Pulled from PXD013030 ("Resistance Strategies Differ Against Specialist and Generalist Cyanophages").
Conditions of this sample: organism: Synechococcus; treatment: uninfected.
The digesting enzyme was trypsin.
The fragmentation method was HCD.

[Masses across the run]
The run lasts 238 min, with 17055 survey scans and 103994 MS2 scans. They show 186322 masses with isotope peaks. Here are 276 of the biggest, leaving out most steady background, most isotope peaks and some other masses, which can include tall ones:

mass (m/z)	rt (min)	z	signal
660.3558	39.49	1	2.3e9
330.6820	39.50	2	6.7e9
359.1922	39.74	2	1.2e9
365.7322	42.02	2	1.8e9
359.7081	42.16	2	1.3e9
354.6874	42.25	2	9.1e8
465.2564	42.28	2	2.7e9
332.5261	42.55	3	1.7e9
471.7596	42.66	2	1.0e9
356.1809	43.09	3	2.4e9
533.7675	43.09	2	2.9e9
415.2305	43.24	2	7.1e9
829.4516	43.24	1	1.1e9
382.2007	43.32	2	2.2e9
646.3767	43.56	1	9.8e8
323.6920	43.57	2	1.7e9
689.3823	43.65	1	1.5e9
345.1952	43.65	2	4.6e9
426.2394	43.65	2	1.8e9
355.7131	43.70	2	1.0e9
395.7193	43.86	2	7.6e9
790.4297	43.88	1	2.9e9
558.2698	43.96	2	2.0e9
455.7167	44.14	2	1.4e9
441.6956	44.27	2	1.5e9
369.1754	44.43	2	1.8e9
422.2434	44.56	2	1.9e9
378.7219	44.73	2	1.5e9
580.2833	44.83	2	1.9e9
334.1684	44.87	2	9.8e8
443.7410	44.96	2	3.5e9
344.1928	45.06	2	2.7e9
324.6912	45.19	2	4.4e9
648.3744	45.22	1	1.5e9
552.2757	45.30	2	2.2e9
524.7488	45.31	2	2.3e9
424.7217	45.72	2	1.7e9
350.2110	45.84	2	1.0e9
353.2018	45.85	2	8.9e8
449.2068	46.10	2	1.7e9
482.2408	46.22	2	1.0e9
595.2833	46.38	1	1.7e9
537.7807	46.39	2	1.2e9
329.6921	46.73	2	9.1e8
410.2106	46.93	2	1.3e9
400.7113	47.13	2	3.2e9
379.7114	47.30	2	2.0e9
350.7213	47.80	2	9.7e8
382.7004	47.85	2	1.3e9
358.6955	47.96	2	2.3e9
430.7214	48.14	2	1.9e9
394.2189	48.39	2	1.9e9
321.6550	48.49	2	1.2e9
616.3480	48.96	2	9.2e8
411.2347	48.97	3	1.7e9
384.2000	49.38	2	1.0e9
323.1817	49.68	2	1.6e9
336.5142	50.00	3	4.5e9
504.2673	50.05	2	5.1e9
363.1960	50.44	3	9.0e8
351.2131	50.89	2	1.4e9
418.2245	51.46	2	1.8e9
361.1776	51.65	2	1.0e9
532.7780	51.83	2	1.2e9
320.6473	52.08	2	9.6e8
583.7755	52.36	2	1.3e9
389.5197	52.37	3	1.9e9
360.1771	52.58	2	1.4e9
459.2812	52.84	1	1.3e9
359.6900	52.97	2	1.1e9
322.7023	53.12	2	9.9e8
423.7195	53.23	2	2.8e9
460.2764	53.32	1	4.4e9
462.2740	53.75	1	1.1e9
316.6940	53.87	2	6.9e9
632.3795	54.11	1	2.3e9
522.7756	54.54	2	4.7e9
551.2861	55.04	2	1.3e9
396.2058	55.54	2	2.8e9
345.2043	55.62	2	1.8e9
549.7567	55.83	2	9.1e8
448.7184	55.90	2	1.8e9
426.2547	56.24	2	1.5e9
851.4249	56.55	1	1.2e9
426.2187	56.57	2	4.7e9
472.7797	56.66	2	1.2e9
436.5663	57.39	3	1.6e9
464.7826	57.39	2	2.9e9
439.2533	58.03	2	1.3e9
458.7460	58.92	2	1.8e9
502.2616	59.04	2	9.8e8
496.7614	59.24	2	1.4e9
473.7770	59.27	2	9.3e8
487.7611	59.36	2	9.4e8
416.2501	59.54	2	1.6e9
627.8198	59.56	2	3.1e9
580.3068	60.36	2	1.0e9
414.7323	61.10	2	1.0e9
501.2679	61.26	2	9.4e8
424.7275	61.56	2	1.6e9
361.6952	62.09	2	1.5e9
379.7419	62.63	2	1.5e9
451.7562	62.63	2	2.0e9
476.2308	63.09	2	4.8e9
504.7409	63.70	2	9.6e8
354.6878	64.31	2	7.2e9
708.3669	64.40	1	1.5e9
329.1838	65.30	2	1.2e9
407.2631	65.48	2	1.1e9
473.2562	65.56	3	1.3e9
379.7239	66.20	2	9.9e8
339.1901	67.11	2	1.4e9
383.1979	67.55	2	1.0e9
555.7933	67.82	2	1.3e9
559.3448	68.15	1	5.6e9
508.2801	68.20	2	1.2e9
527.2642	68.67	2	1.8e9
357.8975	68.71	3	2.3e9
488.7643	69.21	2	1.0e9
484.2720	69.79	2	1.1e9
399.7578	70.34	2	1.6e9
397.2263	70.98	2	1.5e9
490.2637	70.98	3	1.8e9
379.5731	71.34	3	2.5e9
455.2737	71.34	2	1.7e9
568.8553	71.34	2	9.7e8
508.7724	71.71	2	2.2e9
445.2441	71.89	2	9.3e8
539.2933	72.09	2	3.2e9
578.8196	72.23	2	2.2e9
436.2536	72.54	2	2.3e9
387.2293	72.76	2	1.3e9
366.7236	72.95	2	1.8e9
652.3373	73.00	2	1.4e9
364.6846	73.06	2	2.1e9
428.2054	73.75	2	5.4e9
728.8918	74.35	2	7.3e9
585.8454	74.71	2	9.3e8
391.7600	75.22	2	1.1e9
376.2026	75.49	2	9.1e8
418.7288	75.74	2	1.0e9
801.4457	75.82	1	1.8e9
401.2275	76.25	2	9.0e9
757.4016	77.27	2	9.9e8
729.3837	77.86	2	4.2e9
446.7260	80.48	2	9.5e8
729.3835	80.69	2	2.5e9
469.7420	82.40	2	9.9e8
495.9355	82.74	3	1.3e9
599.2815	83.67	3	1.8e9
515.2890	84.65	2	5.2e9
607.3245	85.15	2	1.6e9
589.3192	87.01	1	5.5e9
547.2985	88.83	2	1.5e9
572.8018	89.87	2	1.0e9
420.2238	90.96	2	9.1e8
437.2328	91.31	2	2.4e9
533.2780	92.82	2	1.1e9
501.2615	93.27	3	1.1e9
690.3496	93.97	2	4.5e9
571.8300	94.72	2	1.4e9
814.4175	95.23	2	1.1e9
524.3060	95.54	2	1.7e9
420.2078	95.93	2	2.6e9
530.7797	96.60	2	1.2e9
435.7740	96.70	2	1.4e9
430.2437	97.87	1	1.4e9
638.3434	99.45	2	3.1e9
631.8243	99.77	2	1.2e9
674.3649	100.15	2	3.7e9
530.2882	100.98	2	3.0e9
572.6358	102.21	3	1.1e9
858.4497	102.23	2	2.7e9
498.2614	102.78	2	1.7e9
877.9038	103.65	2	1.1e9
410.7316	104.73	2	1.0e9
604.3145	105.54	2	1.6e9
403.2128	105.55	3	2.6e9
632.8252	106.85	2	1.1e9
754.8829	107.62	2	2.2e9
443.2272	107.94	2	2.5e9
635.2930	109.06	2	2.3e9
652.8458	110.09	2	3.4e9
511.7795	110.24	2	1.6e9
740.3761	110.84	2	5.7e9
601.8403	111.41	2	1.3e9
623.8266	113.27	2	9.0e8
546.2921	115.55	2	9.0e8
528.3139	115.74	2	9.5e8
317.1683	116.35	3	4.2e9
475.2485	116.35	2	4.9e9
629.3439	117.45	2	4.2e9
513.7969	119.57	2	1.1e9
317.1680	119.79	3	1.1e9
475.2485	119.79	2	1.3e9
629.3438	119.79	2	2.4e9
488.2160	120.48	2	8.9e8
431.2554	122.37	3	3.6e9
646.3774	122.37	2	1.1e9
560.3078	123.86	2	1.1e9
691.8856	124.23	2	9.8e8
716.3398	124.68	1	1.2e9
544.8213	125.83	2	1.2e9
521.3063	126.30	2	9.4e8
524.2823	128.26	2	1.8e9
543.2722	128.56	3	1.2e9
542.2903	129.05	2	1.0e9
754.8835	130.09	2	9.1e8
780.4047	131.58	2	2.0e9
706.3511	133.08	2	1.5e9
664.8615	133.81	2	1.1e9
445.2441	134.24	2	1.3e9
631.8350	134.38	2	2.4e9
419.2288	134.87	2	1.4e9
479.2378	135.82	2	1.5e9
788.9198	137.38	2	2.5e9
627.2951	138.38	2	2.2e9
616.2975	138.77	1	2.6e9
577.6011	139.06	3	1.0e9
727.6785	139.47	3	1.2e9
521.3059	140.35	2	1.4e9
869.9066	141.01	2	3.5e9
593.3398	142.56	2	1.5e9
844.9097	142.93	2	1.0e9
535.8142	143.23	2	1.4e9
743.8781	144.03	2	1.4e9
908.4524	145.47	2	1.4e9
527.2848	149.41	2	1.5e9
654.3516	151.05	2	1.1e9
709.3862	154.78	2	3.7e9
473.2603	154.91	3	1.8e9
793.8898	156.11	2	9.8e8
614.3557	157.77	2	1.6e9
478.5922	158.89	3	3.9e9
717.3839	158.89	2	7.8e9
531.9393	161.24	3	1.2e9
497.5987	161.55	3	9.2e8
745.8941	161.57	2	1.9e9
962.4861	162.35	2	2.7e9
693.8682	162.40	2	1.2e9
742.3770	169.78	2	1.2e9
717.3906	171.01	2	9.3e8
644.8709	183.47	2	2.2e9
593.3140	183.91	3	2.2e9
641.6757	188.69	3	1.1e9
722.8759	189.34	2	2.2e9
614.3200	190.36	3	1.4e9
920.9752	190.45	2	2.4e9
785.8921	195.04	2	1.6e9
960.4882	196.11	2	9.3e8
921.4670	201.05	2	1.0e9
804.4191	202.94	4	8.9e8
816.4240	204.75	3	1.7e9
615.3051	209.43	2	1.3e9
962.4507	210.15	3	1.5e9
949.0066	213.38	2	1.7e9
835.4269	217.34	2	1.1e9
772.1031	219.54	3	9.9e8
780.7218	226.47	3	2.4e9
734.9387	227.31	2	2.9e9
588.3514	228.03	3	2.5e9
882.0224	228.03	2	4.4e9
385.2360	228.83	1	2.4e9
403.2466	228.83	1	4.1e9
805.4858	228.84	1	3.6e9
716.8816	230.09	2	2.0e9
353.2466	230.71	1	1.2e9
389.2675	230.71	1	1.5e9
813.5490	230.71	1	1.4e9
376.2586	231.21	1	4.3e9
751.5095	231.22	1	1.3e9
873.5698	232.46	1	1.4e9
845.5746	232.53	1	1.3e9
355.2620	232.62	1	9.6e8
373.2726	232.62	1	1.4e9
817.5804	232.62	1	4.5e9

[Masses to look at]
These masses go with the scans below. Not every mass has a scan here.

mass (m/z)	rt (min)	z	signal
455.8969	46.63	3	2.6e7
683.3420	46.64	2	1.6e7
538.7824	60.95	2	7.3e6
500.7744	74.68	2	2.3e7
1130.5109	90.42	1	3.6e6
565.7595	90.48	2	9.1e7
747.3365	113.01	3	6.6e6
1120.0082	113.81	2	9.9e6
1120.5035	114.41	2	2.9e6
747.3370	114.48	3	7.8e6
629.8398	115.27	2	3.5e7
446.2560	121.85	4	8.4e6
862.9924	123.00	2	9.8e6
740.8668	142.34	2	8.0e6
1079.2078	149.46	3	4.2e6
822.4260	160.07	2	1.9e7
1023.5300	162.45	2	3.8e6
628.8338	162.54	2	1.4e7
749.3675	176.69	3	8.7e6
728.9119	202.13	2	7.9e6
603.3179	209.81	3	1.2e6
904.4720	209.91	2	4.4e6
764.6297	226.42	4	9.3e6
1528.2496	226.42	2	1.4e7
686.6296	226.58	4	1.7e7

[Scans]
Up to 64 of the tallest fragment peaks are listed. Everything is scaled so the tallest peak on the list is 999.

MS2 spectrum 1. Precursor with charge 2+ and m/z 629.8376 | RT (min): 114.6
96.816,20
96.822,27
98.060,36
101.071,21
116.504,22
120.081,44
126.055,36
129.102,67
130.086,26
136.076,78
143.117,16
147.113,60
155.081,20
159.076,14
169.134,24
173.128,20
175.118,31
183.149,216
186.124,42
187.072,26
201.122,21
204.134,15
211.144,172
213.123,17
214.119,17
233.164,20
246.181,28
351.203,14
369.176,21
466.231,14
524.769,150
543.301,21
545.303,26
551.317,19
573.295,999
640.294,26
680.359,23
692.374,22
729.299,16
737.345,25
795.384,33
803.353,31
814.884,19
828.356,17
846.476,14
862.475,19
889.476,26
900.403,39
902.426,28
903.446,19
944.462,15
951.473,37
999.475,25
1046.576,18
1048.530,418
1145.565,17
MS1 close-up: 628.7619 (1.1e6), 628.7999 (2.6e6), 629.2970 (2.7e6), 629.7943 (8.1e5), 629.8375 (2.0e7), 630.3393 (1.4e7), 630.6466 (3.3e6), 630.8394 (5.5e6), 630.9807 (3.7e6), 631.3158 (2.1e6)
Matched peaks:
129.102,y1-H2O
130.086,y1-NH3
136.076,immonium Y
147.113,y1
155.081,internal PG
183.149,a2
211.144,b2
246.181,y2
351.203,internal PPGV
369.176,internal PGVD
466.231,internal PPGVD
524.769,y10++
551.317,y5
573.295,y11++
680.359,y6
795.384,y7
951.473,y9
1048.530,y10
Suggested sequence: IPPGVDEAAYVK
Assignment confidence: firm
Other possibilities: none in contention

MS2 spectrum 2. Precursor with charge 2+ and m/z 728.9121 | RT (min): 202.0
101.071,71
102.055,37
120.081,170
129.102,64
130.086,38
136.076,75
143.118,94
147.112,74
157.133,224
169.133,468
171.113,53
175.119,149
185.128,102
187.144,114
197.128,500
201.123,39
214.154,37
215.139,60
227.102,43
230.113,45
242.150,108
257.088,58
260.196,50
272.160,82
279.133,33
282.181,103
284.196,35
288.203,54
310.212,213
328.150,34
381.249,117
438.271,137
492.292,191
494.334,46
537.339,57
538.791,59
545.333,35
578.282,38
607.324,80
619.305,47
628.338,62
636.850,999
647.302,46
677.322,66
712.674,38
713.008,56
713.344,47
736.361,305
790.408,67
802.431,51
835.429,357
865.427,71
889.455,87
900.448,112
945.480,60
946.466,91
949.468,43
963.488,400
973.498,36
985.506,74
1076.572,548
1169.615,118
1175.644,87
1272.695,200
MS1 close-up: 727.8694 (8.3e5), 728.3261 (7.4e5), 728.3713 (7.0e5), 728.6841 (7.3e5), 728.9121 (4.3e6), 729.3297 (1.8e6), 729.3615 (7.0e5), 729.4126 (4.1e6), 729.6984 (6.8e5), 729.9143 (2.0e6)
Matched peaks:
101.071,immonium Q
102.055,immonium E
120.081,immonium F
157.133,a2
169.133,internal PV-CO
175.119,y1
185.128,b2
197.128,internal PV
214.154,internal LQ-CO
242.150,internal LQ
282.181,b3
288.203,y2
310.212,internal LPV
381.249,b4
438.271,internal PVLQ
492.292,y4
494.334,b5
537.339,internal PVLQV
538.791,y9++
607.324,y5
628.338,y11-NH3++
636.850,y11++
736.361,y6
835.429,y7
945.480,y8-H2O
946.466,y8-NH3
963.488,y8
1076.572,y9
1169.615,b11
1175.644,y10
1272.695,y11
Suggested sequence: ALPVLQVEDGFLR
Assignment confidence: firm
Other possibilities: none in contention

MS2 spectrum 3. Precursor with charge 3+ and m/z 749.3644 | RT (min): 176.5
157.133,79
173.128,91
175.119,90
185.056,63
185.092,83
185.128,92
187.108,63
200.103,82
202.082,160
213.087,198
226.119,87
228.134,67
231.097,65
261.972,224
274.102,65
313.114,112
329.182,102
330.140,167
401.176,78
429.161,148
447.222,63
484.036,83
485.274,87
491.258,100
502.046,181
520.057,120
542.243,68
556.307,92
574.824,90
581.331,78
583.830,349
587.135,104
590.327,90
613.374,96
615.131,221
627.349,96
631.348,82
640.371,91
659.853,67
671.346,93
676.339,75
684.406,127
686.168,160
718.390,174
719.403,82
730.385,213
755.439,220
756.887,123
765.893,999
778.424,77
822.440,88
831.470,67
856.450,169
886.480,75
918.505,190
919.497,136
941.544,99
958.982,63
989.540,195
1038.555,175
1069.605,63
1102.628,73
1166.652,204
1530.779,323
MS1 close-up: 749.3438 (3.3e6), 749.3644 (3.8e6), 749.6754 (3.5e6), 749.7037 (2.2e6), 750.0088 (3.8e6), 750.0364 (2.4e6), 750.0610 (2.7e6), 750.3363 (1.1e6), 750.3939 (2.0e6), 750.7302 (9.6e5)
Matched peaks:
185.056,b2-NH3
202.082,b2
274.102,internal ADS
313.114,b3-NH3
330.140,b3
401.176,b4
429.161,internal PDTD
542.243,internal PDTDL
581.331,y5
659.853,y12++
718.390,y6
756.887,y14-H2O++
765.893,y14++
822.440,y15++
831.470,y7
918.505,y8
958.982,y18++
989.540,y9
1102.628,y10
1530.779,y14
Suggested sequence: SNQADSIPDTDLASIHSSLFK
Assignment confidence: good
Other possibilities: none in contention

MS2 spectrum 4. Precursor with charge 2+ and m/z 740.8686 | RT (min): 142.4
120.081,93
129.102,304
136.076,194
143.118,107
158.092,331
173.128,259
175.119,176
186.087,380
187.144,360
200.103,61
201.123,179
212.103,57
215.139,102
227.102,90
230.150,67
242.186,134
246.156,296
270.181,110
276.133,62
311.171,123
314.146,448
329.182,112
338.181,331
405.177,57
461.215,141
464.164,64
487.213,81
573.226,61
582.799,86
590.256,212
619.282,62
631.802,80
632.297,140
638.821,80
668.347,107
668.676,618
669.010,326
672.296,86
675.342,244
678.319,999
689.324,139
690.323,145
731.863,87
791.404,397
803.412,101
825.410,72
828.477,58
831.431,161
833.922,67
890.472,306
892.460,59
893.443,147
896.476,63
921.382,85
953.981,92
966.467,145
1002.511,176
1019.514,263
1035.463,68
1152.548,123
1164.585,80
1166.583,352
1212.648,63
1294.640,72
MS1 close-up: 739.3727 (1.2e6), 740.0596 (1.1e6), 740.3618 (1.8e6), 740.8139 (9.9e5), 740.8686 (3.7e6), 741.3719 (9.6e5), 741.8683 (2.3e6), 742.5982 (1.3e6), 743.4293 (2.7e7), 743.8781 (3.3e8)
Matched peaks:
129.102,y1-H2O
136.076,immonium Y
173.128,a2
201.123,b2
311.171,b3-H2O
329.182,b3
619.282,y5
631.802,y10-H2O++
632.297,y10-NH3++
678.319,b5
690.323,y6
731.863,precursor-H2O++
791.404,b6
803.412,y7
966.467,y8
1152.548,y9
Suggested sequence: TVQWYIAHYGDK
Assignment confidence: good
Other possibilities: none in contention

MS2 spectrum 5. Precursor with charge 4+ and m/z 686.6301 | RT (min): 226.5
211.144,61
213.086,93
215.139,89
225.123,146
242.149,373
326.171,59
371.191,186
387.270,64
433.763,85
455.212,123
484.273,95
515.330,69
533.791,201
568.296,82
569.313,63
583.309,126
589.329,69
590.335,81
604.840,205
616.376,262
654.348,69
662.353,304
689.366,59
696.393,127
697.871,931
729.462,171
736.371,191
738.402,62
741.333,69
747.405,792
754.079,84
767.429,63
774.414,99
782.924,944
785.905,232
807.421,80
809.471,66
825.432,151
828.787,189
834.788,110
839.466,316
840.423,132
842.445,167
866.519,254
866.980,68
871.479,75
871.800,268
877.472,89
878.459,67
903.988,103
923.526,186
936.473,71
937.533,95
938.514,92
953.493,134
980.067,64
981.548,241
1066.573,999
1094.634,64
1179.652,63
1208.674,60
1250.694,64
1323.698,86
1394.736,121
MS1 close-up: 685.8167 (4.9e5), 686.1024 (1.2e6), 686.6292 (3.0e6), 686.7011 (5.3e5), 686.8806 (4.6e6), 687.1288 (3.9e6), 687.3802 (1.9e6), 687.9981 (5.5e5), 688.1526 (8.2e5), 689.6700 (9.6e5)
Matched peaks:
213.086,internal PD
215.139,internal LT
225.123,b2-NH3
242.149,b2
326.171,internal PDL
371.191,b3
387.270,y3
433.763,y7++
455.212,internal PDLE
484.273,b4
515.330,y4
533.791,b9++
568.296,internal PDLEI
590.335,b10++
604.840,y10++
616.376,y5
662.353,y11++
697.871,y12++
729.462,y6
738.402,y13-H2O++
747.405,y13++
754.079,y20+++
774.414,y14-NH3++
782.924,y14++
807.421,b7-NH3
825.432,b15++
834.788,y22+++
839.466,y15++
866.519,y7
877.472,y23+++
903.988,y16++
937.533,b8
981.548,y8
1066.573,b9
1094.634,y9
1179.652,b10
1208.674,y10
1250.694,b11
1323.698,y11
1394.736,y12
Suggested sequence: IQELKPDLEIAVADNLDHLTQLVR
Assignment confidence: firm
Other possibilities: none in contention

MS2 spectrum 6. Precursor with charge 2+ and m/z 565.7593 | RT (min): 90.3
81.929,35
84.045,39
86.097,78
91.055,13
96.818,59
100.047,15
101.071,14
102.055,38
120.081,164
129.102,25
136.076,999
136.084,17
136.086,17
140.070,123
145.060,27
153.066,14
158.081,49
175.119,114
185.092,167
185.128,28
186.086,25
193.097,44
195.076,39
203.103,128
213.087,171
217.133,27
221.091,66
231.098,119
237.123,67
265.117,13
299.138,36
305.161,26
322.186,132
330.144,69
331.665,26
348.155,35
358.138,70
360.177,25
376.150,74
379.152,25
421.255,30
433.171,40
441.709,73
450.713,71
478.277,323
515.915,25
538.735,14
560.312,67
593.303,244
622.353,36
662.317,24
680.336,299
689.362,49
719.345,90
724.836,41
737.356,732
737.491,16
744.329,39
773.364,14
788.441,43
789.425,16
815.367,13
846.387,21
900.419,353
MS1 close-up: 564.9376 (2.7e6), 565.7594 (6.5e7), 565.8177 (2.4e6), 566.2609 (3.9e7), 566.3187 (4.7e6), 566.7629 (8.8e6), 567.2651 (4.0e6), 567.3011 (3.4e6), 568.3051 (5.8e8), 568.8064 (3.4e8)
Matched peaks:
84.045,immonium E-H2O
102.055,a1
120.081,immonium F
136.076,immonium Y
145.060,internal GS
175.119,y1
193.097,internal YG-CO
203.103,a2
213.087,b2-H2O
221.091,internal YG
231.098,b2
237.123,internal TY-CO
265.117,internal TY
305.161,y2-NH3
322.186,y2
331.665,y6-H2O++
360.177,y7-H2O++
376.150,b3-H2O
421.255,y3
433.171,b4-H2O
441.709,y8-H2O++
450.713,y8++
478.277,y4
593.303,y5
680.336,y6
719.345,y7-H2O
737.356,y7
900.419,y8
Suggested sequence: ETYGSDGVFR
Assignment confidence: firm
Other possibilities: none in contention

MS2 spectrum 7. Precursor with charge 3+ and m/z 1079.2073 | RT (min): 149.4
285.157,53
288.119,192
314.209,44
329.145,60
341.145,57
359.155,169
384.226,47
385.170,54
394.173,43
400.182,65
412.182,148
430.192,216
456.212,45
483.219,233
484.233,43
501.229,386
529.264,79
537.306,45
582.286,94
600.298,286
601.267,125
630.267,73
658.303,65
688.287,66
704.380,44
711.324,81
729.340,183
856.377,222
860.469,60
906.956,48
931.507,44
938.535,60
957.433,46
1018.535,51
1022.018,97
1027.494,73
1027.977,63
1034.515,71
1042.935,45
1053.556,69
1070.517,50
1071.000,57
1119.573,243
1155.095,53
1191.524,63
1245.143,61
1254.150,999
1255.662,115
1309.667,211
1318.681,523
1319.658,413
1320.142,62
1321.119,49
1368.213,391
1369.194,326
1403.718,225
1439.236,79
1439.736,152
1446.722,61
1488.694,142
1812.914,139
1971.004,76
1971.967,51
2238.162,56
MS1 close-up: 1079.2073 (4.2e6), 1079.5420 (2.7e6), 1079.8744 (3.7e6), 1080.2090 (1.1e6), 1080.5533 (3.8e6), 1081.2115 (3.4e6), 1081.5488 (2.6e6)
Matched peaks:
285.157,internal AAAA
288.119,b3
329.145,internal DAAA
341.145,b4-H2O
359.155,b4
412.182,b5-H2O
430.192,b5
483.219,b6-H2O
501.229,b6
537.306,internal PTAPAV
582.286,b7-H2O
600.298,b7
688.287,y7
711.324,b8-H2O
729.340,b8
856.377,y9
906.956,y18++
957.433,y10
1119.573,y23++
1155.095,y24++
1191.524,y12
1245.143,y26-H2O++
1254.150,y26++
1309.667,b28-NH3++
1368.213,y28++
1403.718,y29++
1439.236,y30++
1439.736,y30++ M+1
1488.694,y15
1812.914,y18
1971.004,y20
2238.162,y23
Suggested sequence: TDAAAAVEPTAPAVSAPVKPTVSFTPASPSSSSH
Assignment confidence: good
Other possibilities: none in contention

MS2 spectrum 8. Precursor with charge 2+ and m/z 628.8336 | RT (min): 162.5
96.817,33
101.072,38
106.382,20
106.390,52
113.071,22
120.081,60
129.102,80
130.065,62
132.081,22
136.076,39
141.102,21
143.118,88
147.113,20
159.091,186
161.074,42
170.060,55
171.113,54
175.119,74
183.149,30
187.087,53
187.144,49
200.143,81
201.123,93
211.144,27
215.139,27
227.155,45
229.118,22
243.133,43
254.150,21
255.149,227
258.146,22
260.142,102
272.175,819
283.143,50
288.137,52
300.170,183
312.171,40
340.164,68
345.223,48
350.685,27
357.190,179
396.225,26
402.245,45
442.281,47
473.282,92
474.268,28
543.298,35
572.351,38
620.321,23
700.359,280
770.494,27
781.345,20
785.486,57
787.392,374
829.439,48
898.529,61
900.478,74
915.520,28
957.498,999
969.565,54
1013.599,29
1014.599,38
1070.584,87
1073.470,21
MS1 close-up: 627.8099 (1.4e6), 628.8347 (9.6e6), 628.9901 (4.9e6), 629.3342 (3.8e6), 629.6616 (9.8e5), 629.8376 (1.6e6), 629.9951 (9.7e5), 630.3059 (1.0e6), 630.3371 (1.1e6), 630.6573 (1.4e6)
Matched peaks:
143.118,internal IG-CO
159.091,immonium W
171.113,internal IG
175.119,y1
201.123,internal IS
215.139,internal EL-CO
243.133,internal EL
258.146,internal GIS
272.175,a2
300.170,b2
345.223,y3
350.685,y6++
357.190,b3
474.268,y4
620.321,precursor-NH3++
700.359,y6
787.392,y7
900.478,y8
957.498,y9
1070.584,y10
Suggested sequence: WIGISPEELGR
Assignment confidence: firm
Other possibilities: none in contention

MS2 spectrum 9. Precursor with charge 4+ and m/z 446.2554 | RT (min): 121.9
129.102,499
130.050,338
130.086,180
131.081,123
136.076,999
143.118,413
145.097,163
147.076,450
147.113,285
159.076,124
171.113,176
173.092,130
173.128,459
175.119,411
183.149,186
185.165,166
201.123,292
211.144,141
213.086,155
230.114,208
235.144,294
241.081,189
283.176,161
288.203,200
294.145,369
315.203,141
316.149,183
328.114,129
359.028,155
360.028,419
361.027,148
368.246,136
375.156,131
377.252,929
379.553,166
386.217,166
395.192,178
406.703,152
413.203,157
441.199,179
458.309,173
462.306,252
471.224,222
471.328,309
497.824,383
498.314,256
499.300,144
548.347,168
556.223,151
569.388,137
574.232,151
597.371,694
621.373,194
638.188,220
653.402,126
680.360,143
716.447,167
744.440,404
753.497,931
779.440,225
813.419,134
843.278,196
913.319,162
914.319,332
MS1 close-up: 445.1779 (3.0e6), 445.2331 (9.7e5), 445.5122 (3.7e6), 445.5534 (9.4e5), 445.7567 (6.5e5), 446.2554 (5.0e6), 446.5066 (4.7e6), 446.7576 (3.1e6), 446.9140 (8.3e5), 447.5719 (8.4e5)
Matched peaks:
129.102,y1-H2O
130.086,y1-NH3
147.113,y1
230.114,internal TAG
241.081,b2-H2O
316.149,internal SID
328.114,b3-H2O
377.252,y6++
441.199,b4-H2O
462.306,y8++
471.328,y4
497.824,y9++
548.347,y10++
556.223,b5-H2O
574.232,b5
653.402,y12-H2O++
753.497,y6
Suggested sequence: EESIDLTAGIPK(+57.02)PVKK
Assignment confidence: speculative
Other possibilities: none in contention

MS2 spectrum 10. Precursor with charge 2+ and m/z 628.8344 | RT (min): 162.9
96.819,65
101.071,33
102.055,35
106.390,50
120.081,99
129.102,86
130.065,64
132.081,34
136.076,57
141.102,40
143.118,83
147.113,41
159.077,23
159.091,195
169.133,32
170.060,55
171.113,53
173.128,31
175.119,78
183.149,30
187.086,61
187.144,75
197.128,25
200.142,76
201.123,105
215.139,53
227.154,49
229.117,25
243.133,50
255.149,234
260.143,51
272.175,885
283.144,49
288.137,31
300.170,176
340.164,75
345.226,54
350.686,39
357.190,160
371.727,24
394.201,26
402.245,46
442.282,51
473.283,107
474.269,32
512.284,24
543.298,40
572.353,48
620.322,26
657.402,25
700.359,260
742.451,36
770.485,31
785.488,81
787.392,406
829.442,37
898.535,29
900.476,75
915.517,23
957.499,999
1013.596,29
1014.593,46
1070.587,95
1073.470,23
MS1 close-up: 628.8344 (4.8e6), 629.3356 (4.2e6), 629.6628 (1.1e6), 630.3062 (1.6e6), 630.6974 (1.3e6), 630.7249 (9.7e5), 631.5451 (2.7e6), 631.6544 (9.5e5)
Same precursor as scan 8 and at about the same time. The peaks in common include that scan's y3, y4, y6, y6++, y7, y8, y9 and y10.
Matched peaks:
102.055,immonium E
143.118,internal IG-CO
159.091,immonium W
171.113,internal IG
173.128,internal IS-CO
175.119,y1
201.123,internal IS
215.139,internal EL-CO
243.133,internal EL
272.175,a2
300.170,b2
345.226,y3
350.686,y6++
357.190,b3
394.201,y7++
474.269,y4
620.322,precursor-NH3++
700.359,y6
787.392,y7
900.476,y8
957.499,y9
1070.587,y10
Suggested sequence: WIGISPEELGR
Assignment confidence: firm
Other possibilities: none in contention

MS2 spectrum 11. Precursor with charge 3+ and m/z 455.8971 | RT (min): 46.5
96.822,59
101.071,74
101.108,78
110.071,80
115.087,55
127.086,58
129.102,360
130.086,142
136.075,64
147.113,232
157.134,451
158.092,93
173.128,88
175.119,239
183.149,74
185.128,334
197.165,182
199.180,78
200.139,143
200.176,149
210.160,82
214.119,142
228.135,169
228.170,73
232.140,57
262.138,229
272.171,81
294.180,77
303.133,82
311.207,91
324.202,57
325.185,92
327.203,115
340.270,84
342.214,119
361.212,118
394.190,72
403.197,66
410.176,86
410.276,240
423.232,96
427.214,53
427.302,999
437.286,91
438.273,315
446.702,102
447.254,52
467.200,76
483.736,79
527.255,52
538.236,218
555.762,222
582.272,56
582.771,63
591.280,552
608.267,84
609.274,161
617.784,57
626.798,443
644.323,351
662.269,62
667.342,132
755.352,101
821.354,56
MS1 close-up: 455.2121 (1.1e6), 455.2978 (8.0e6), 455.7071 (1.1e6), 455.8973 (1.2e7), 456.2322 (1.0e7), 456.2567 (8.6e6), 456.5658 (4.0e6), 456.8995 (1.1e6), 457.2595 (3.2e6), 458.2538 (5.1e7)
Matched peaks:
101.071,immonium Q
101.108,immonium K
110.071,immonium H
129.102,y1-H2O
130.086,y1-NH3
147.113,y1
157.134,a2
185.128,b2
228.170,a3
262.138,y2
361.212,y3
410.176,internal SGHQ
483.736,y9++
527.255,y10++
555.762,y11++
582.272,y12-H2O++
582.771,y12-NH3++
591.280,y12++
626.798,y13++
644.323,y6
755.352,y7-NH3
Suggested sequence: IAAGSGHQPADVDK
Assignment confidence: firm
Other possibilities: none in contention

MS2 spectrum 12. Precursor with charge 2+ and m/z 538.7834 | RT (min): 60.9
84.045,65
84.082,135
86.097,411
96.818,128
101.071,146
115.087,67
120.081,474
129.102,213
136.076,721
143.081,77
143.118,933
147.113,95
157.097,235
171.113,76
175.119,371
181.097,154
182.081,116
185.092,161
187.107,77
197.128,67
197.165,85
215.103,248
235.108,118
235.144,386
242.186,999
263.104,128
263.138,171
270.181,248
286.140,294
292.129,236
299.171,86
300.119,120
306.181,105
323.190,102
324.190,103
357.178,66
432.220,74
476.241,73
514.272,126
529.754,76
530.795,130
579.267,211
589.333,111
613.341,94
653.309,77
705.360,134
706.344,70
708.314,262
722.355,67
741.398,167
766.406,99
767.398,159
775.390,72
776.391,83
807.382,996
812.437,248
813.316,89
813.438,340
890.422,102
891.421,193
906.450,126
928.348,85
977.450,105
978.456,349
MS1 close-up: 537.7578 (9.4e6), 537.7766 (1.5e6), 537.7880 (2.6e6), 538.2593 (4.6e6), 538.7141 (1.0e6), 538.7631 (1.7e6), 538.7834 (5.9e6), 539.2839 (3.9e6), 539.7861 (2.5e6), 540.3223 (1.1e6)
Matched peaks:
84.045,immonium E-H2O
86.097,immonium L/I
143.118,a1
171.113,b1
175.119,y1
242.186,a2
270.181,b2
579.267,y5
708.314,y6
807.382,y7
906.450,y8
Suggested sequence: (+57.02)-LVVETSTDR
Assignment confidence: good
Other possibilities: none in contention

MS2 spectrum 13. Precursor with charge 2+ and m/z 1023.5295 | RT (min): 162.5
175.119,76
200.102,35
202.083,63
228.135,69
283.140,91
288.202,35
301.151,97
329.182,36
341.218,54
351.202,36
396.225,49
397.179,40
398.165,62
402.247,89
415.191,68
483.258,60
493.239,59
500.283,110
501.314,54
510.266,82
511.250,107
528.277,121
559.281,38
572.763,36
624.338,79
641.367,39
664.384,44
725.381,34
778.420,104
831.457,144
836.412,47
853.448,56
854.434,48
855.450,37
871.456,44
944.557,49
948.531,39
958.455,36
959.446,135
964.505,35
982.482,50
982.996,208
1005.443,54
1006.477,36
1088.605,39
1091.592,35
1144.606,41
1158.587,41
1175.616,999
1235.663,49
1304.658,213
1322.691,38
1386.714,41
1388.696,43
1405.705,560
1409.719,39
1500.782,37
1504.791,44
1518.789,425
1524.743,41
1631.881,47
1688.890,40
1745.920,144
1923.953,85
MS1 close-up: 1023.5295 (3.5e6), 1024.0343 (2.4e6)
Matched peaks:
175.119,y1
202.083,b2
228.135,internal NL
283.140,b3-H2O
288.202,y2
301.151,b3
341.218,internal GGII
397.179,b5-H2O
398.165,b5-NH3
402.247,y3
415.191,b5
500.283,a6
501.314,y4
510.266,b6-H2O
511.250,b6-NH3
528.277,b6
624.338,b7-NH3
641.367,b7
664.384,y5
725.381,b8-NH3
778.420,y6
853.448,b9-H2O
854.434,b9-NH3
871.456,b9
1158.587,y10-NH3
1175.616,y10
1304.658,y11
1388.696,y12-NH3
1405.705,y12
1500.782,y13-H2O
1518.789,y13
1631.881,y14
1688.890,y15
1745.920,y16
Suggested sequence: NSVGGIITEPNSVNYVNLR
Assignment confidence: firm
Other possibilities: none in contention

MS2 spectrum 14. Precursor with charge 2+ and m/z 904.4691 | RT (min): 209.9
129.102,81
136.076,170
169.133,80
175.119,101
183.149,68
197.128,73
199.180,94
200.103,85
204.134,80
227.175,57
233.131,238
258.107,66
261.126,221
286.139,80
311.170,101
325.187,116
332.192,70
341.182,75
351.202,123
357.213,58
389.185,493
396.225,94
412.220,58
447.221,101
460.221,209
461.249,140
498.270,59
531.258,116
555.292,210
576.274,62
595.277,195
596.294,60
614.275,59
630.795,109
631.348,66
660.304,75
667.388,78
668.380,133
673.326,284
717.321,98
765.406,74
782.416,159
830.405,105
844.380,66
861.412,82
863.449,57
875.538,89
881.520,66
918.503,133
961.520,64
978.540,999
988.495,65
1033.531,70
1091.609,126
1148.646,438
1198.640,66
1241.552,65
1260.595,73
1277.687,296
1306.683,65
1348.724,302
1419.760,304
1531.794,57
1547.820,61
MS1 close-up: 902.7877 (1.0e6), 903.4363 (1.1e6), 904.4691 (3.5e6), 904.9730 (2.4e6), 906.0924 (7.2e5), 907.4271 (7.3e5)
Matched peaks:
129.102,y1-H2O
197.128,b2-CH4SO
200.103,internal QA
204.134,y2
233.131,a2
258.107,internal AEG
261.126,b2
311.170,internal PVN
325.187,b3-CH4SO
351.202,y3
389.185,b3
396.225,b4-CH4SO
460.221,b4
498.270,y4
531.258,b5
555.292,y5
660.304,b6
668.380,y6
717.321,b7
782.416,y7
830.405,b8
961.520,y9-NH3
978.540,y9
1148.646,y11
1277.687,y12
1348.724,y13
1419.760,y14
1547.820,y15
Suggested sequence: M(+15.99)LQAAEGLPVNLGFFGK
Assignment confidence: good
Other possibilities: none in contention

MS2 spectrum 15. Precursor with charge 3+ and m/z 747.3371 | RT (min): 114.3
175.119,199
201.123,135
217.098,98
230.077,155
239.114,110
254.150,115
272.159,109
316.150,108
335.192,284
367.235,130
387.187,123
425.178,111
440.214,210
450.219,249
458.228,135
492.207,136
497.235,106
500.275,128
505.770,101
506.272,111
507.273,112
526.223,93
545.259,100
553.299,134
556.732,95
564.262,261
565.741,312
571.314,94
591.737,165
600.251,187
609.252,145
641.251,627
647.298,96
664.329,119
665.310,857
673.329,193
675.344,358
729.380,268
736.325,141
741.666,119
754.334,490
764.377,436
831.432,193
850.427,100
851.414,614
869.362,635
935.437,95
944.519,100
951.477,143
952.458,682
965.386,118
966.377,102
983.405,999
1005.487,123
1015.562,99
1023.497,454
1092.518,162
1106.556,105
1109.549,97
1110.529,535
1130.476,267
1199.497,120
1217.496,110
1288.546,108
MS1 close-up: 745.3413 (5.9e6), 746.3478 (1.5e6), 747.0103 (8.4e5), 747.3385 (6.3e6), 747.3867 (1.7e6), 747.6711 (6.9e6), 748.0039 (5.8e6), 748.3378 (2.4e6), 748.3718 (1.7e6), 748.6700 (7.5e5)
Matched peaks:
201.123,internal VT
217.098,y4-NH3++
230.077,internal DN
239.114,b2
335.192,y3
425.178,b4
450.219,y4
492.207,b9++
526.223,b5
556.732,b10-H2O++
564.262,y5
565.741,b10++
600.251,b11-H2O++
609.252,b11++
641.251,b6
647.298,y6-H2O
665.310,y6
736.325,b7-H2O
741.666,precursor-NH3+++
754.334,b7
764.377,y7
851.414,y8
869.362,b8
935.437,y9-NH3
952.458,y9
965.386,b9-H2O
966.377,b9-NH3
983.405,b9
1005.487,y10-H2O
1023.497,y10
1092.518,y11-H2O
1110.529,y11
1130.476,b10
1199.497,b11-H2O
1217.496,b11
1288.546,b12
Suggested sequence: HTDATDIDNFSATSVTNN(+0.98)STK
Assignment confidence: good
Other possibilities: none in contention

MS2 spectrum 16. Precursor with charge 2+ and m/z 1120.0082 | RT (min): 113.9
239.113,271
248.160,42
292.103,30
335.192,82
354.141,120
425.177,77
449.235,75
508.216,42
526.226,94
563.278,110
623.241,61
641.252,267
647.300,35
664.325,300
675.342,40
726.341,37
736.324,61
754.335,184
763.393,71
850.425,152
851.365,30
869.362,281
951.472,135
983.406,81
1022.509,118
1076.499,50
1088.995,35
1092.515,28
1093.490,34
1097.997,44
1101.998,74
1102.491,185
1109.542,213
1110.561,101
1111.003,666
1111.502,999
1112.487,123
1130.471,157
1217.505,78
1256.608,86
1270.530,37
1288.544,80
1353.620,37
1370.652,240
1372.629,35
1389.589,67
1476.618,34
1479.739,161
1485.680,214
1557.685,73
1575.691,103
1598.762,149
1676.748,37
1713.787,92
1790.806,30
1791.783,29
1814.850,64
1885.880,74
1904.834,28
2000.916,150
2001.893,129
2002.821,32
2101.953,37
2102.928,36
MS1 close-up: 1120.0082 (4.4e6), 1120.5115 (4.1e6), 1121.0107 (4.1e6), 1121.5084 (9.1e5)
Against scan 15, the neutral mass is about 0.99 Da lighter. Shared peaks include scan 15's b6, b7, b8, b9, b10, b11, b12 and y3. Moved by the same mass: scan 15's y4 to 449.235, y5 to 563.278, y6 to 664.325, y7 to 763.393, y8 to 850.425.
Matched peaks:
239.113,b2
248.160,y2
335.192,y3
354.141,b3
425.177,b4
449.235,y4
508.216,b5-H2O
526.226,b5
563.278,y5
623.241,b6-H2O
641.252,b6
647.300,y6-NH3
664.325,y6
726.341,a7
736.324,b7-H2O
754.335,b7
763.393,y7
850.425,y8
869.362,b8
951.472,y9
983.406,b9
1022.509,y10
1092.515,y11-NH3
1109.542,y11
1111.003,precursor-H2O++
1111.502,precursor-NH3++
1130.471,b10
1217.505,b11
1256.608,y12
1270.530,b12-H2O
1288.544,b12
1353.620,y13-NH3
1370.652,y13
1389.589,b13
1476.618,b14
1485.680,y14
1557.685,b15-H2O
1575.691,b15
1598.762,y15
1676.748,b16
1713.787,y16
1814.850,y17
1885.880,y18
1904.834,b18
2000.916,y19
2101.953,y20
Suggested sequence: HTDATDIDNFSATSVTNNSTK
Assignment confidence: firm
Other possibilities: none in contention

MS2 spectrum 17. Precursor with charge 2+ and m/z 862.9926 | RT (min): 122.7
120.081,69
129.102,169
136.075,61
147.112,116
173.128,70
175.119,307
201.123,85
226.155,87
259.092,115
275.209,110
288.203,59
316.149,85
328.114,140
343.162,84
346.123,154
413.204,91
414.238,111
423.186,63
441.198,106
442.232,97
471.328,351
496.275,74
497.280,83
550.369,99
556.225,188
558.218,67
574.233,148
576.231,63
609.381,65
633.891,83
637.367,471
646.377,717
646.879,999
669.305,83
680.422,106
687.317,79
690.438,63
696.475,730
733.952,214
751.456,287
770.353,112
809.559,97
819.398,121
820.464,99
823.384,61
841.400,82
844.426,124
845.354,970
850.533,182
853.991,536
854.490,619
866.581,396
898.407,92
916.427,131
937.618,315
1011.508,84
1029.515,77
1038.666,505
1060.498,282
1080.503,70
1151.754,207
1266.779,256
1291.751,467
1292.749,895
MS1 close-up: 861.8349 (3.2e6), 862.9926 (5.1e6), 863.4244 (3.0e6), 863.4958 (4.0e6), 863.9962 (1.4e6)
Matched peaks:
129.102,y1-H2O
147.112,y1
173.128,internal SI-CO
201.123,internal SI
226.155,internal PK
259.092,b2
275.209,y2
316.149,internal SID
328.114,b3-H2O
346.123,b3
441.198,b4-H2O
471.328,y4
550.369,internal PKPVK
556.225,b5-H2O
574.233,b5
633.891,y12++
669.305,b6-H2O
687.317,b6
690.438,y13++
696.475,y6
733.952,y14++
770.353,b7-H2O
809.559,y7
841.400,b8-H2O
853.991,precursor-H2O++
854.490,precursor-NH3++
866.581,y8
898.407,b9-H2O
916.427,b9
937.618,y9
1011.508,b10-H2O
1029.515,b10
1038.666,y10
1151.754,y11
1266.779,y12
Suggested sequence: EESIDLTAGIPKPVKK
Assignment confidence: firm
Other possibilities: none in contention

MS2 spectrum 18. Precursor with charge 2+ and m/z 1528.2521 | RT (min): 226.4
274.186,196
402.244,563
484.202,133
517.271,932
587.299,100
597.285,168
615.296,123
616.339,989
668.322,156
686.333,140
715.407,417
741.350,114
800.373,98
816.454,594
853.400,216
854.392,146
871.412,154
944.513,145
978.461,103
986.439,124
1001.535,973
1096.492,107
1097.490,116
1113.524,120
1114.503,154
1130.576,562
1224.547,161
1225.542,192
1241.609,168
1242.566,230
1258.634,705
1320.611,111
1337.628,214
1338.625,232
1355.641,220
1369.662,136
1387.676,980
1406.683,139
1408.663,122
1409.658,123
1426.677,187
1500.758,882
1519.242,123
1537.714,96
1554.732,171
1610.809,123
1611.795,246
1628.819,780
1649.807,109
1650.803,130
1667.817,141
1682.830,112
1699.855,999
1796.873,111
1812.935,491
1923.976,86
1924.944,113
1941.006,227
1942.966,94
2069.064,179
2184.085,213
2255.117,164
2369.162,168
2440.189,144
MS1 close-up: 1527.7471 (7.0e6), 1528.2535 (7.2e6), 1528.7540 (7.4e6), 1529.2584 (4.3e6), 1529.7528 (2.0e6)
Matched peaks:
274.186,y2
402.244,y3
484.202,b5-H2O
517.271,y4
587.299,a6
597.285,b6-H2O
615.296,b6
616.339,y5
668.322,b7-H2O
686.333,b7
715.407,y6
800.373,b8
816.454,y7
853.400,b9-H2O
854.392,b9-NH3
871.412,b9
944.513,y8
986.439,b10
1001.535,y9
1096.492,b11-H2O
1097.490,b11-H2O M+1
1114.503,b11
1130.576,y10
1224.547,b12-H2O
1225.542,b12-H2O M+1
1241.609,y11-NH3
1242.566,b12
1258.634,y11
1337.628,b13-H2O
1338.625,b13-H2O M+1
1355.641,b13
1369.662,y12-H2O
1387.676,y12
1406.683,y26++
1408.663,b14-H2O
1409.658,b14-NH3
1426.677,b14
1500.758,y13
1519.242,precursor-NH3++
1537.714,b15-NH3
1554.732,b15
1610.809,y14-H2O
1611.795,y14-NH3
1628.819,y14
1649.807,b16-H2O
1650.803,b16-NH3
1667.817,b16
1682.830,y15-NH3
1699.855,y15
1796.873,b17
1812.935,y16
1923.976,y17-NH3
1941.006,y17
2069.064,y18
2184.085,y19
2255.117,y20
2369.162,y21
2440.189,y22
Suggested sequence: EISN(+0.98)GIANADQQLAQLEQEGQTVVDQVR picked at isotope +1
Assignment confidence: good
Other possibilities: none in contention

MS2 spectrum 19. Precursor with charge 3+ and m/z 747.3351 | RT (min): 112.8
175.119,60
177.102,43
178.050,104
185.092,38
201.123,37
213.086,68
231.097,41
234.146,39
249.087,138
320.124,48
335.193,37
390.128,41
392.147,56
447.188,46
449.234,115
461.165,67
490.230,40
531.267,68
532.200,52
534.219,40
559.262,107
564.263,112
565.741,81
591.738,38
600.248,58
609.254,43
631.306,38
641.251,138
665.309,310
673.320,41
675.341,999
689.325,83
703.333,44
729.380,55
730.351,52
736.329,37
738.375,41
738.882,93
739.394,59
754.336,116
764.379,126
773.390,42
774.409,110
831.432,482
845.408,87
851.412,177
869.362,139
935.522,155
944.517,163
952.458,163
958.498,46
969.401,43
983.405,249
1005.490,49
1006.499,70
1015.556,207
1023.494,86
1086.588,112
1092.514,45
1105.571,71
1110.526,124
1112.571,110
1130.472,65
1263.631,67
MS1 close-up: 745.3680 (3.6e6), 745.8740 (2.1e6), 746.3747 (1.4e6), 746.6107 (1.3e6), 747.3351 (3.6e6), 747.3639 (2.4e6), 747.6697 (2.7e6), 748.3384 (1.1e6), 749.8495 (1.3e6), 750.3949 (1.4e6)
Same precursor as scan 15, but 2 min earlier. A modification may sit on another residue here, which would move the fragments between the two sites. Recurring here: that scan's y3, y5, y6, y7, y8, y9, y10 and y11.
Matched peaks:
335.193,y3
449.234,y4
490.230,internal IDNF
564.263,y5
565.741,b10++
600.248,b11-H2O++
609.254,b11++
641.251,b6
665.309,y6
736.329,b7-H2O
754.336,b7
764.379,y7
851.412,y8
869.362,b8
952.458,y9
983.405,b9
1005.490,y10-H2O
1023.494,y10
1092.514,y11-H2O
1110.526,y11
1130.472,b10
Suggested sequence: HTDATDIDNFSATSVTN(+0.98)NSTK
Assignment confidence: good
Other possibilities: none in contention

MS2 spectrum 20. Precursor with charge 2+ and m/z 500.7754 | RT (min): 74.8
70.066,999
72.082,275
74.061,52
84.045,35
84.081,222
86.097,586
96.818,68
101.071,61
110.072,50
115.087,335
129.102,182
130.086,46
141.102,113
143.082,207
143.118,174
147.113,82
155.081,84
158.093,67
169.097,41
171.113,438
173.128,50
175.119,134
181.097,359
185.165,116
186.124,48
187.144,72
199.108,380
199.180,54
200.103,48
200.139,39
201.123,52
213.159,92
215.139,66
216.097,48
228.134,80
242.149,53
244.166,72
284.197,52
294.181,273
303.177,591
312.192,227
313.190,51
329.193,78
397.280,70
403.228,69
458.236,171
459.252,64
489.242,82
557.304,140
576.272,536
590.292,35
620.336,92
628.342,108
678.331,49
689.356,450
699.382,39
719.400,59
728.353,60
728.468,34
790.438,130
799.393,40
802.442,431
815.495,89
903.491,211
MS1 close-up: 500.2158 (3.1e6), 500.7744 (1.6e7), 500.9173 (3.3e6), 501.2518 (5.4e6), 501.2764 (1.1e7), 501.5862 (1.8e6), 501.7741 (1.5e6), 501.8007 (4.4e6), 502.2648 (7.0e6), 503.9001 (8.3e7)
Matched peaks:
70.066,immonium P
74.061,immonium T
84.045,immonium Q-NH3
86.097,immonium L/I
101.071,immonium Q
158.093,y1-NH3
171.113,a2
173.128,internal LS-CO
175.119,y1
181.097,b2-H2O
187.144,internal TL-CO
199.108,b2
201.123,internal LS
215.139,internal TL
284.197,a3
294.181,b3-H2O
303.177,y2
312.192,b3
489.242,y4
576.272,y5
689.356,y6
802.442,y7
903.491,y8
Suggested sequence: PTLLSADQR
Assignment confidence: firm
Other possibilities: none in contention

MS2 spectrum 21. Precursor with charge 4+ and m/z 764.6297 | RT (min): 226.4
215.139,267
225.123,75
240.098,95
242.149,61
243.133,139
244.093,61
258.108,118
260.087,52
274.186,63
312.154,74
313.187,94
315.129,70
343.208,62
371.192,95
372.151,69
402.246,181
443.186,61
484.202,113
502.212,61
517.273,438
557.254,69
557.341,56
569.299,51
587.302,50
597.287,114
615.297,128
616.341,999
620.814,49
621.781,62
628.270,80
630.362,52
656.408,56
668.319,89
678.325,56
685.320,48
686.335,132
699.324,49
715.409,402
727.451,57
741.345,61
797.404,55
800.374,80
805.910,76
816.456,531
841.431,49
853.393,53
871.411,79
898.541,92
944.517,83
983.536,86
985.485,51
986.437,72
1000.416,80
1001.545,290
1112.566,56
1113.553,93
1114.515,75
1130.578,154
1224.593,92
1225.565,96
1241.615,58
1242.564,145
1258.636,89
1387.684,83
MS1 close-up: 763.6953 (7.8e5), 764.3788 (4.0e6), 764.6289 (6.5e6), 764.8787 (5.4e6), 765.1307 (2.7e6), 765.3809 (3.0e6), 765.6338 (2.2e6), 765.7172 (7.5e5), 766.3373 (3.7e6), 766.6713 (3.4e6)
Matched peaks:
215.139,a2
225.123,b2-H2O
240.098,internal EQ-H2O
242.149,internal QL
243.133,b2
244.093,internal DQ
258.108,internal EQ
260.087,internal SN(+0.98)G
274.186,y2
312.154,b3-H2O
313.187,internal QLA
315.129,internal ADQ
371.192,internal QLE
372.151,internal DQQ
402.246,y3
443.186,internal ADQQ
484.202,b5-H2O
502.212,b5
517.273,y4
587.302,a6
597.287,b6-H2O
615.297,b6
616.341,y5
620.814,y11-H2O++
668.319,b7-H2O
686.335,b7
715.409,y6
800.374,b8
805.910,y14-H2O++
816.456,y7
841.431,y15-H2O++
853.393,b9-H2O
871.411,b9
944.517,y8
983.536,y9-H2O
986.437,b10
1001.545,y9
1112.566,y10-H2O
1113.553,y10-NH3
1130.578,y10
1241.615,y11-NH3
1242.564,b12
1258.636,y11
1387.684,y12
Suggested sequence: EISN(+0.98)GIANADQQLAQLEQEGQTVVDQVR picked at isotope +1
Assignment confidence: good
Other possibilities: none in contention

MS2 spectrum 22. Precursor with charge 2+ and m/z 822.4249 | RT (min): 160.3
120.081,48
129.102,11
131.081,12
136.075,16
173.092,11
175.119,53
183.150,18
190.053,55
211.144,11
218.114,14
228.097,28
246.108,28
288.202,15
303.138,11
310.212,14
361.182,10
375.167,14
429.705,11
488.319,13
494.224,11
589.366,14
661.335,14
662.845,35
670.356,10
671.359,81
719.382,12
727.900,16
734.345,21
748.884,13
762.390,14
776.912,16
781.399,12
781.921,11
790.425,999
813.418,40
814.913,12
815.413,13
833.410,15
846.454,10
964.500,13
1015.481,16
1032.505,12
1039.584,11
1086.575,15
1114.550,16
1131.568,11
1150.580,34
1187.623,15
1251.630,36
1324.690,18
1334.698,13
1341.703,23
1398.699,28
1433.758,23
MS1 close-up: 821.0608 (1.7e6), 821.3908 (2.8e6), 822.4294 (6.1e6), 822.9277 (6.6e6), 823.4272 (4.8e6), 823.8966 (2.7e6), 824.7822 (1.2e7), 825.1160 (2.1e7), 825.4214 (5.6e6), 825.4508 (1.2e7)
Matched peaks:
175.119,y1
190.053,b1
303.138,b2
310.212,internal PIV
361.182,y3
661.335,y6
662.845,y12-NH3++
671.359,y12++
719.382,y13-NH3++
727.900,y13++
790.425,precursor-CH4SO++
813.418,precursor-H2O++
1015.481,y9-NH3
1032.505,y9
1114.550,y10-NH3
1131.568,y10
1324.690,y12-NH3
1341.703,y12
Suggested sequence: (+42.01)-M(+15.99)IPIVIEESGRGER
Assignment confidence: firm
Other possibilities: none in contention

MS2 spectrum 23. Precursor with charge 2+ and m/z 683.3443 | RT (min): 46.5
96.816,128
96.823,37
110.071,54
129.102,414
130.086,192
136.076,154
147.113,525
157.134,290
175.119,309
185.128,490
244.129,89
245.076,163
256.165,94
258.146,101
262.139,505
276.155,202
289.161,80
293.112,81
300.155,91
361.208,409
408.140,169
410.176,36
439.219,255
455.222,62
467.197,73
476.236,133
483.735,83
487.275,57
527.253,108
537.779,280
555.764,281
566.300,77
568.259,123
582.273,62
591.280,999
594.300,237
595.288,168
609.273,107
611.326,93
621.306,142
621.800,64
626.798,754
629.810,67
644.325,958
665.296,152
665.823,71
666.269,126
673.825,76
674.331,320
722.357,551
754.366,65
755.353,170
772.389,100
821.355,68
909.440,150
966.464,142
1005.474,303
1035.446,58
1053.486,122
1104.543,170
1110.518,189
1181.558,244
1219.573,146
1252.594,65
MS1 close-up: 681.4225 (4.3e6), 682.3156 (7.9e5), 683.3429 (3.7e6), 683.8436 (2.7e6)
The same neutral mass as scan 11, at another charge and at about the same time. The peaks in common include scan 11's y2, y3, y6, y9++, y10++, y11++, y12++ and y13++.
Matched peaks:
110.071,immonium H
129.102,y1-H2O
130.086,y1-NH3
147.113,y1
157.134,a2
185.128,b2
244.129,y2-H2O
256.165,b3
262.139,y2
361.208,y3
410.176,internal SGHQ
455.222,y8++
476.236,y4
483.735,y9++
527.253,y10++
555.764,y11++
566.300,a7
582.273,y12-H2O++
591.280,y12++
594.300,b7
626.798,y13++
644.325,y6
674.331,precursor-H2O++
722.357,b8
754.366,y7-H2O
755.353,y7-NH3
772.389,y7
909.440,y8
966.464,y9
1005.474,b11
1053.486,y10
1104.543,b12
1110.518,y11
1181.558,y12
1219.573,b13
1252.594,y13
Suggested sequence: IAAGSGHQPADVDK
Assignment confidence: firm
Other possibilities: none in contention

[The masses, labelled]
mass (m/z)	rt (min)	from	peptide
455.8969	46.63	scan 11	IAAGSGHQPADVDK
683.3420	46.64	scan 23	IAAGSGHQPADVDK
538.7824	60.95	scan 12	(+57.02)-LVVETSTDR
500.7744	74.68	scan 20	PTLLSADQR
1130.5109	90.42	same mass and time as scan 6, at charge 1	ETYGSDGVFR
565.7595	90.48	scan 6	ETYGSDGVFR
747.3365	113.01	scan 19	HTDATDIDNFSATSVTN(+0.98)NSTK
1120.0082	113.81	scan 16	HTDATDIDNFSATSVTNNSTK
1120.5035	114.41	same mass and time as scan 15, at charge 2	HTDATDIDNFSATSVTNN(+0.98)STK
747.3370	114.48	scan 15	HTDATDIDNFSATSVTNN(+0.98)STK
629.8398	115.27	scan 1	IPPGVDEAAYVK
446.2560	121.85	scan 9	EESIDLTAGIPK(+57.02)PVKK (only a guess)
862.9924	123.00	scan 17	EESIDLTAGIPKPVKK
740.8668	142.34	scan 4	TVQWYIAHYGDK
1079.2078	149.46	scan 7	TDAAAAVEPTAPAVSAPVKPTVSFTPASPSSSSH
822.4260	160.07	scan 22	(+42.01)-M(+15.99)IPIVIEESGRGER
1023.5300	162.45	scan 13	NSVGGIITEPNSVNYVNLR
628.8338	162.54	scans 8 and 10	WIGISPEELGR
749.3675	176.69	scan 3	SNQADSIPDTDLASIHSSLFK
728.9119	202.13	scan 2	ALPVLQVEDGFLR
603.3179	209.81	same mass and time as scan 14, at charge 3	M(+15.99)LQAAEGLPVNLGFFGK
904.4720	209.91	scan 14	M(+15.99)LQAAEGLPVNLGFFGK
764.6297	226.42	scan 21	EISN(+0.98)GIANADQQLAQLEQEGQTVVDQVR picked at isotope +1
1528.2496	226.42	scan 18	EISN(+0.98)GIANADQQLAQLEQEGQTVVDQVR picked at isotope +1
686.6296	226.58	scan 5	IQELKPDLEIAVADNLDHLTQLVR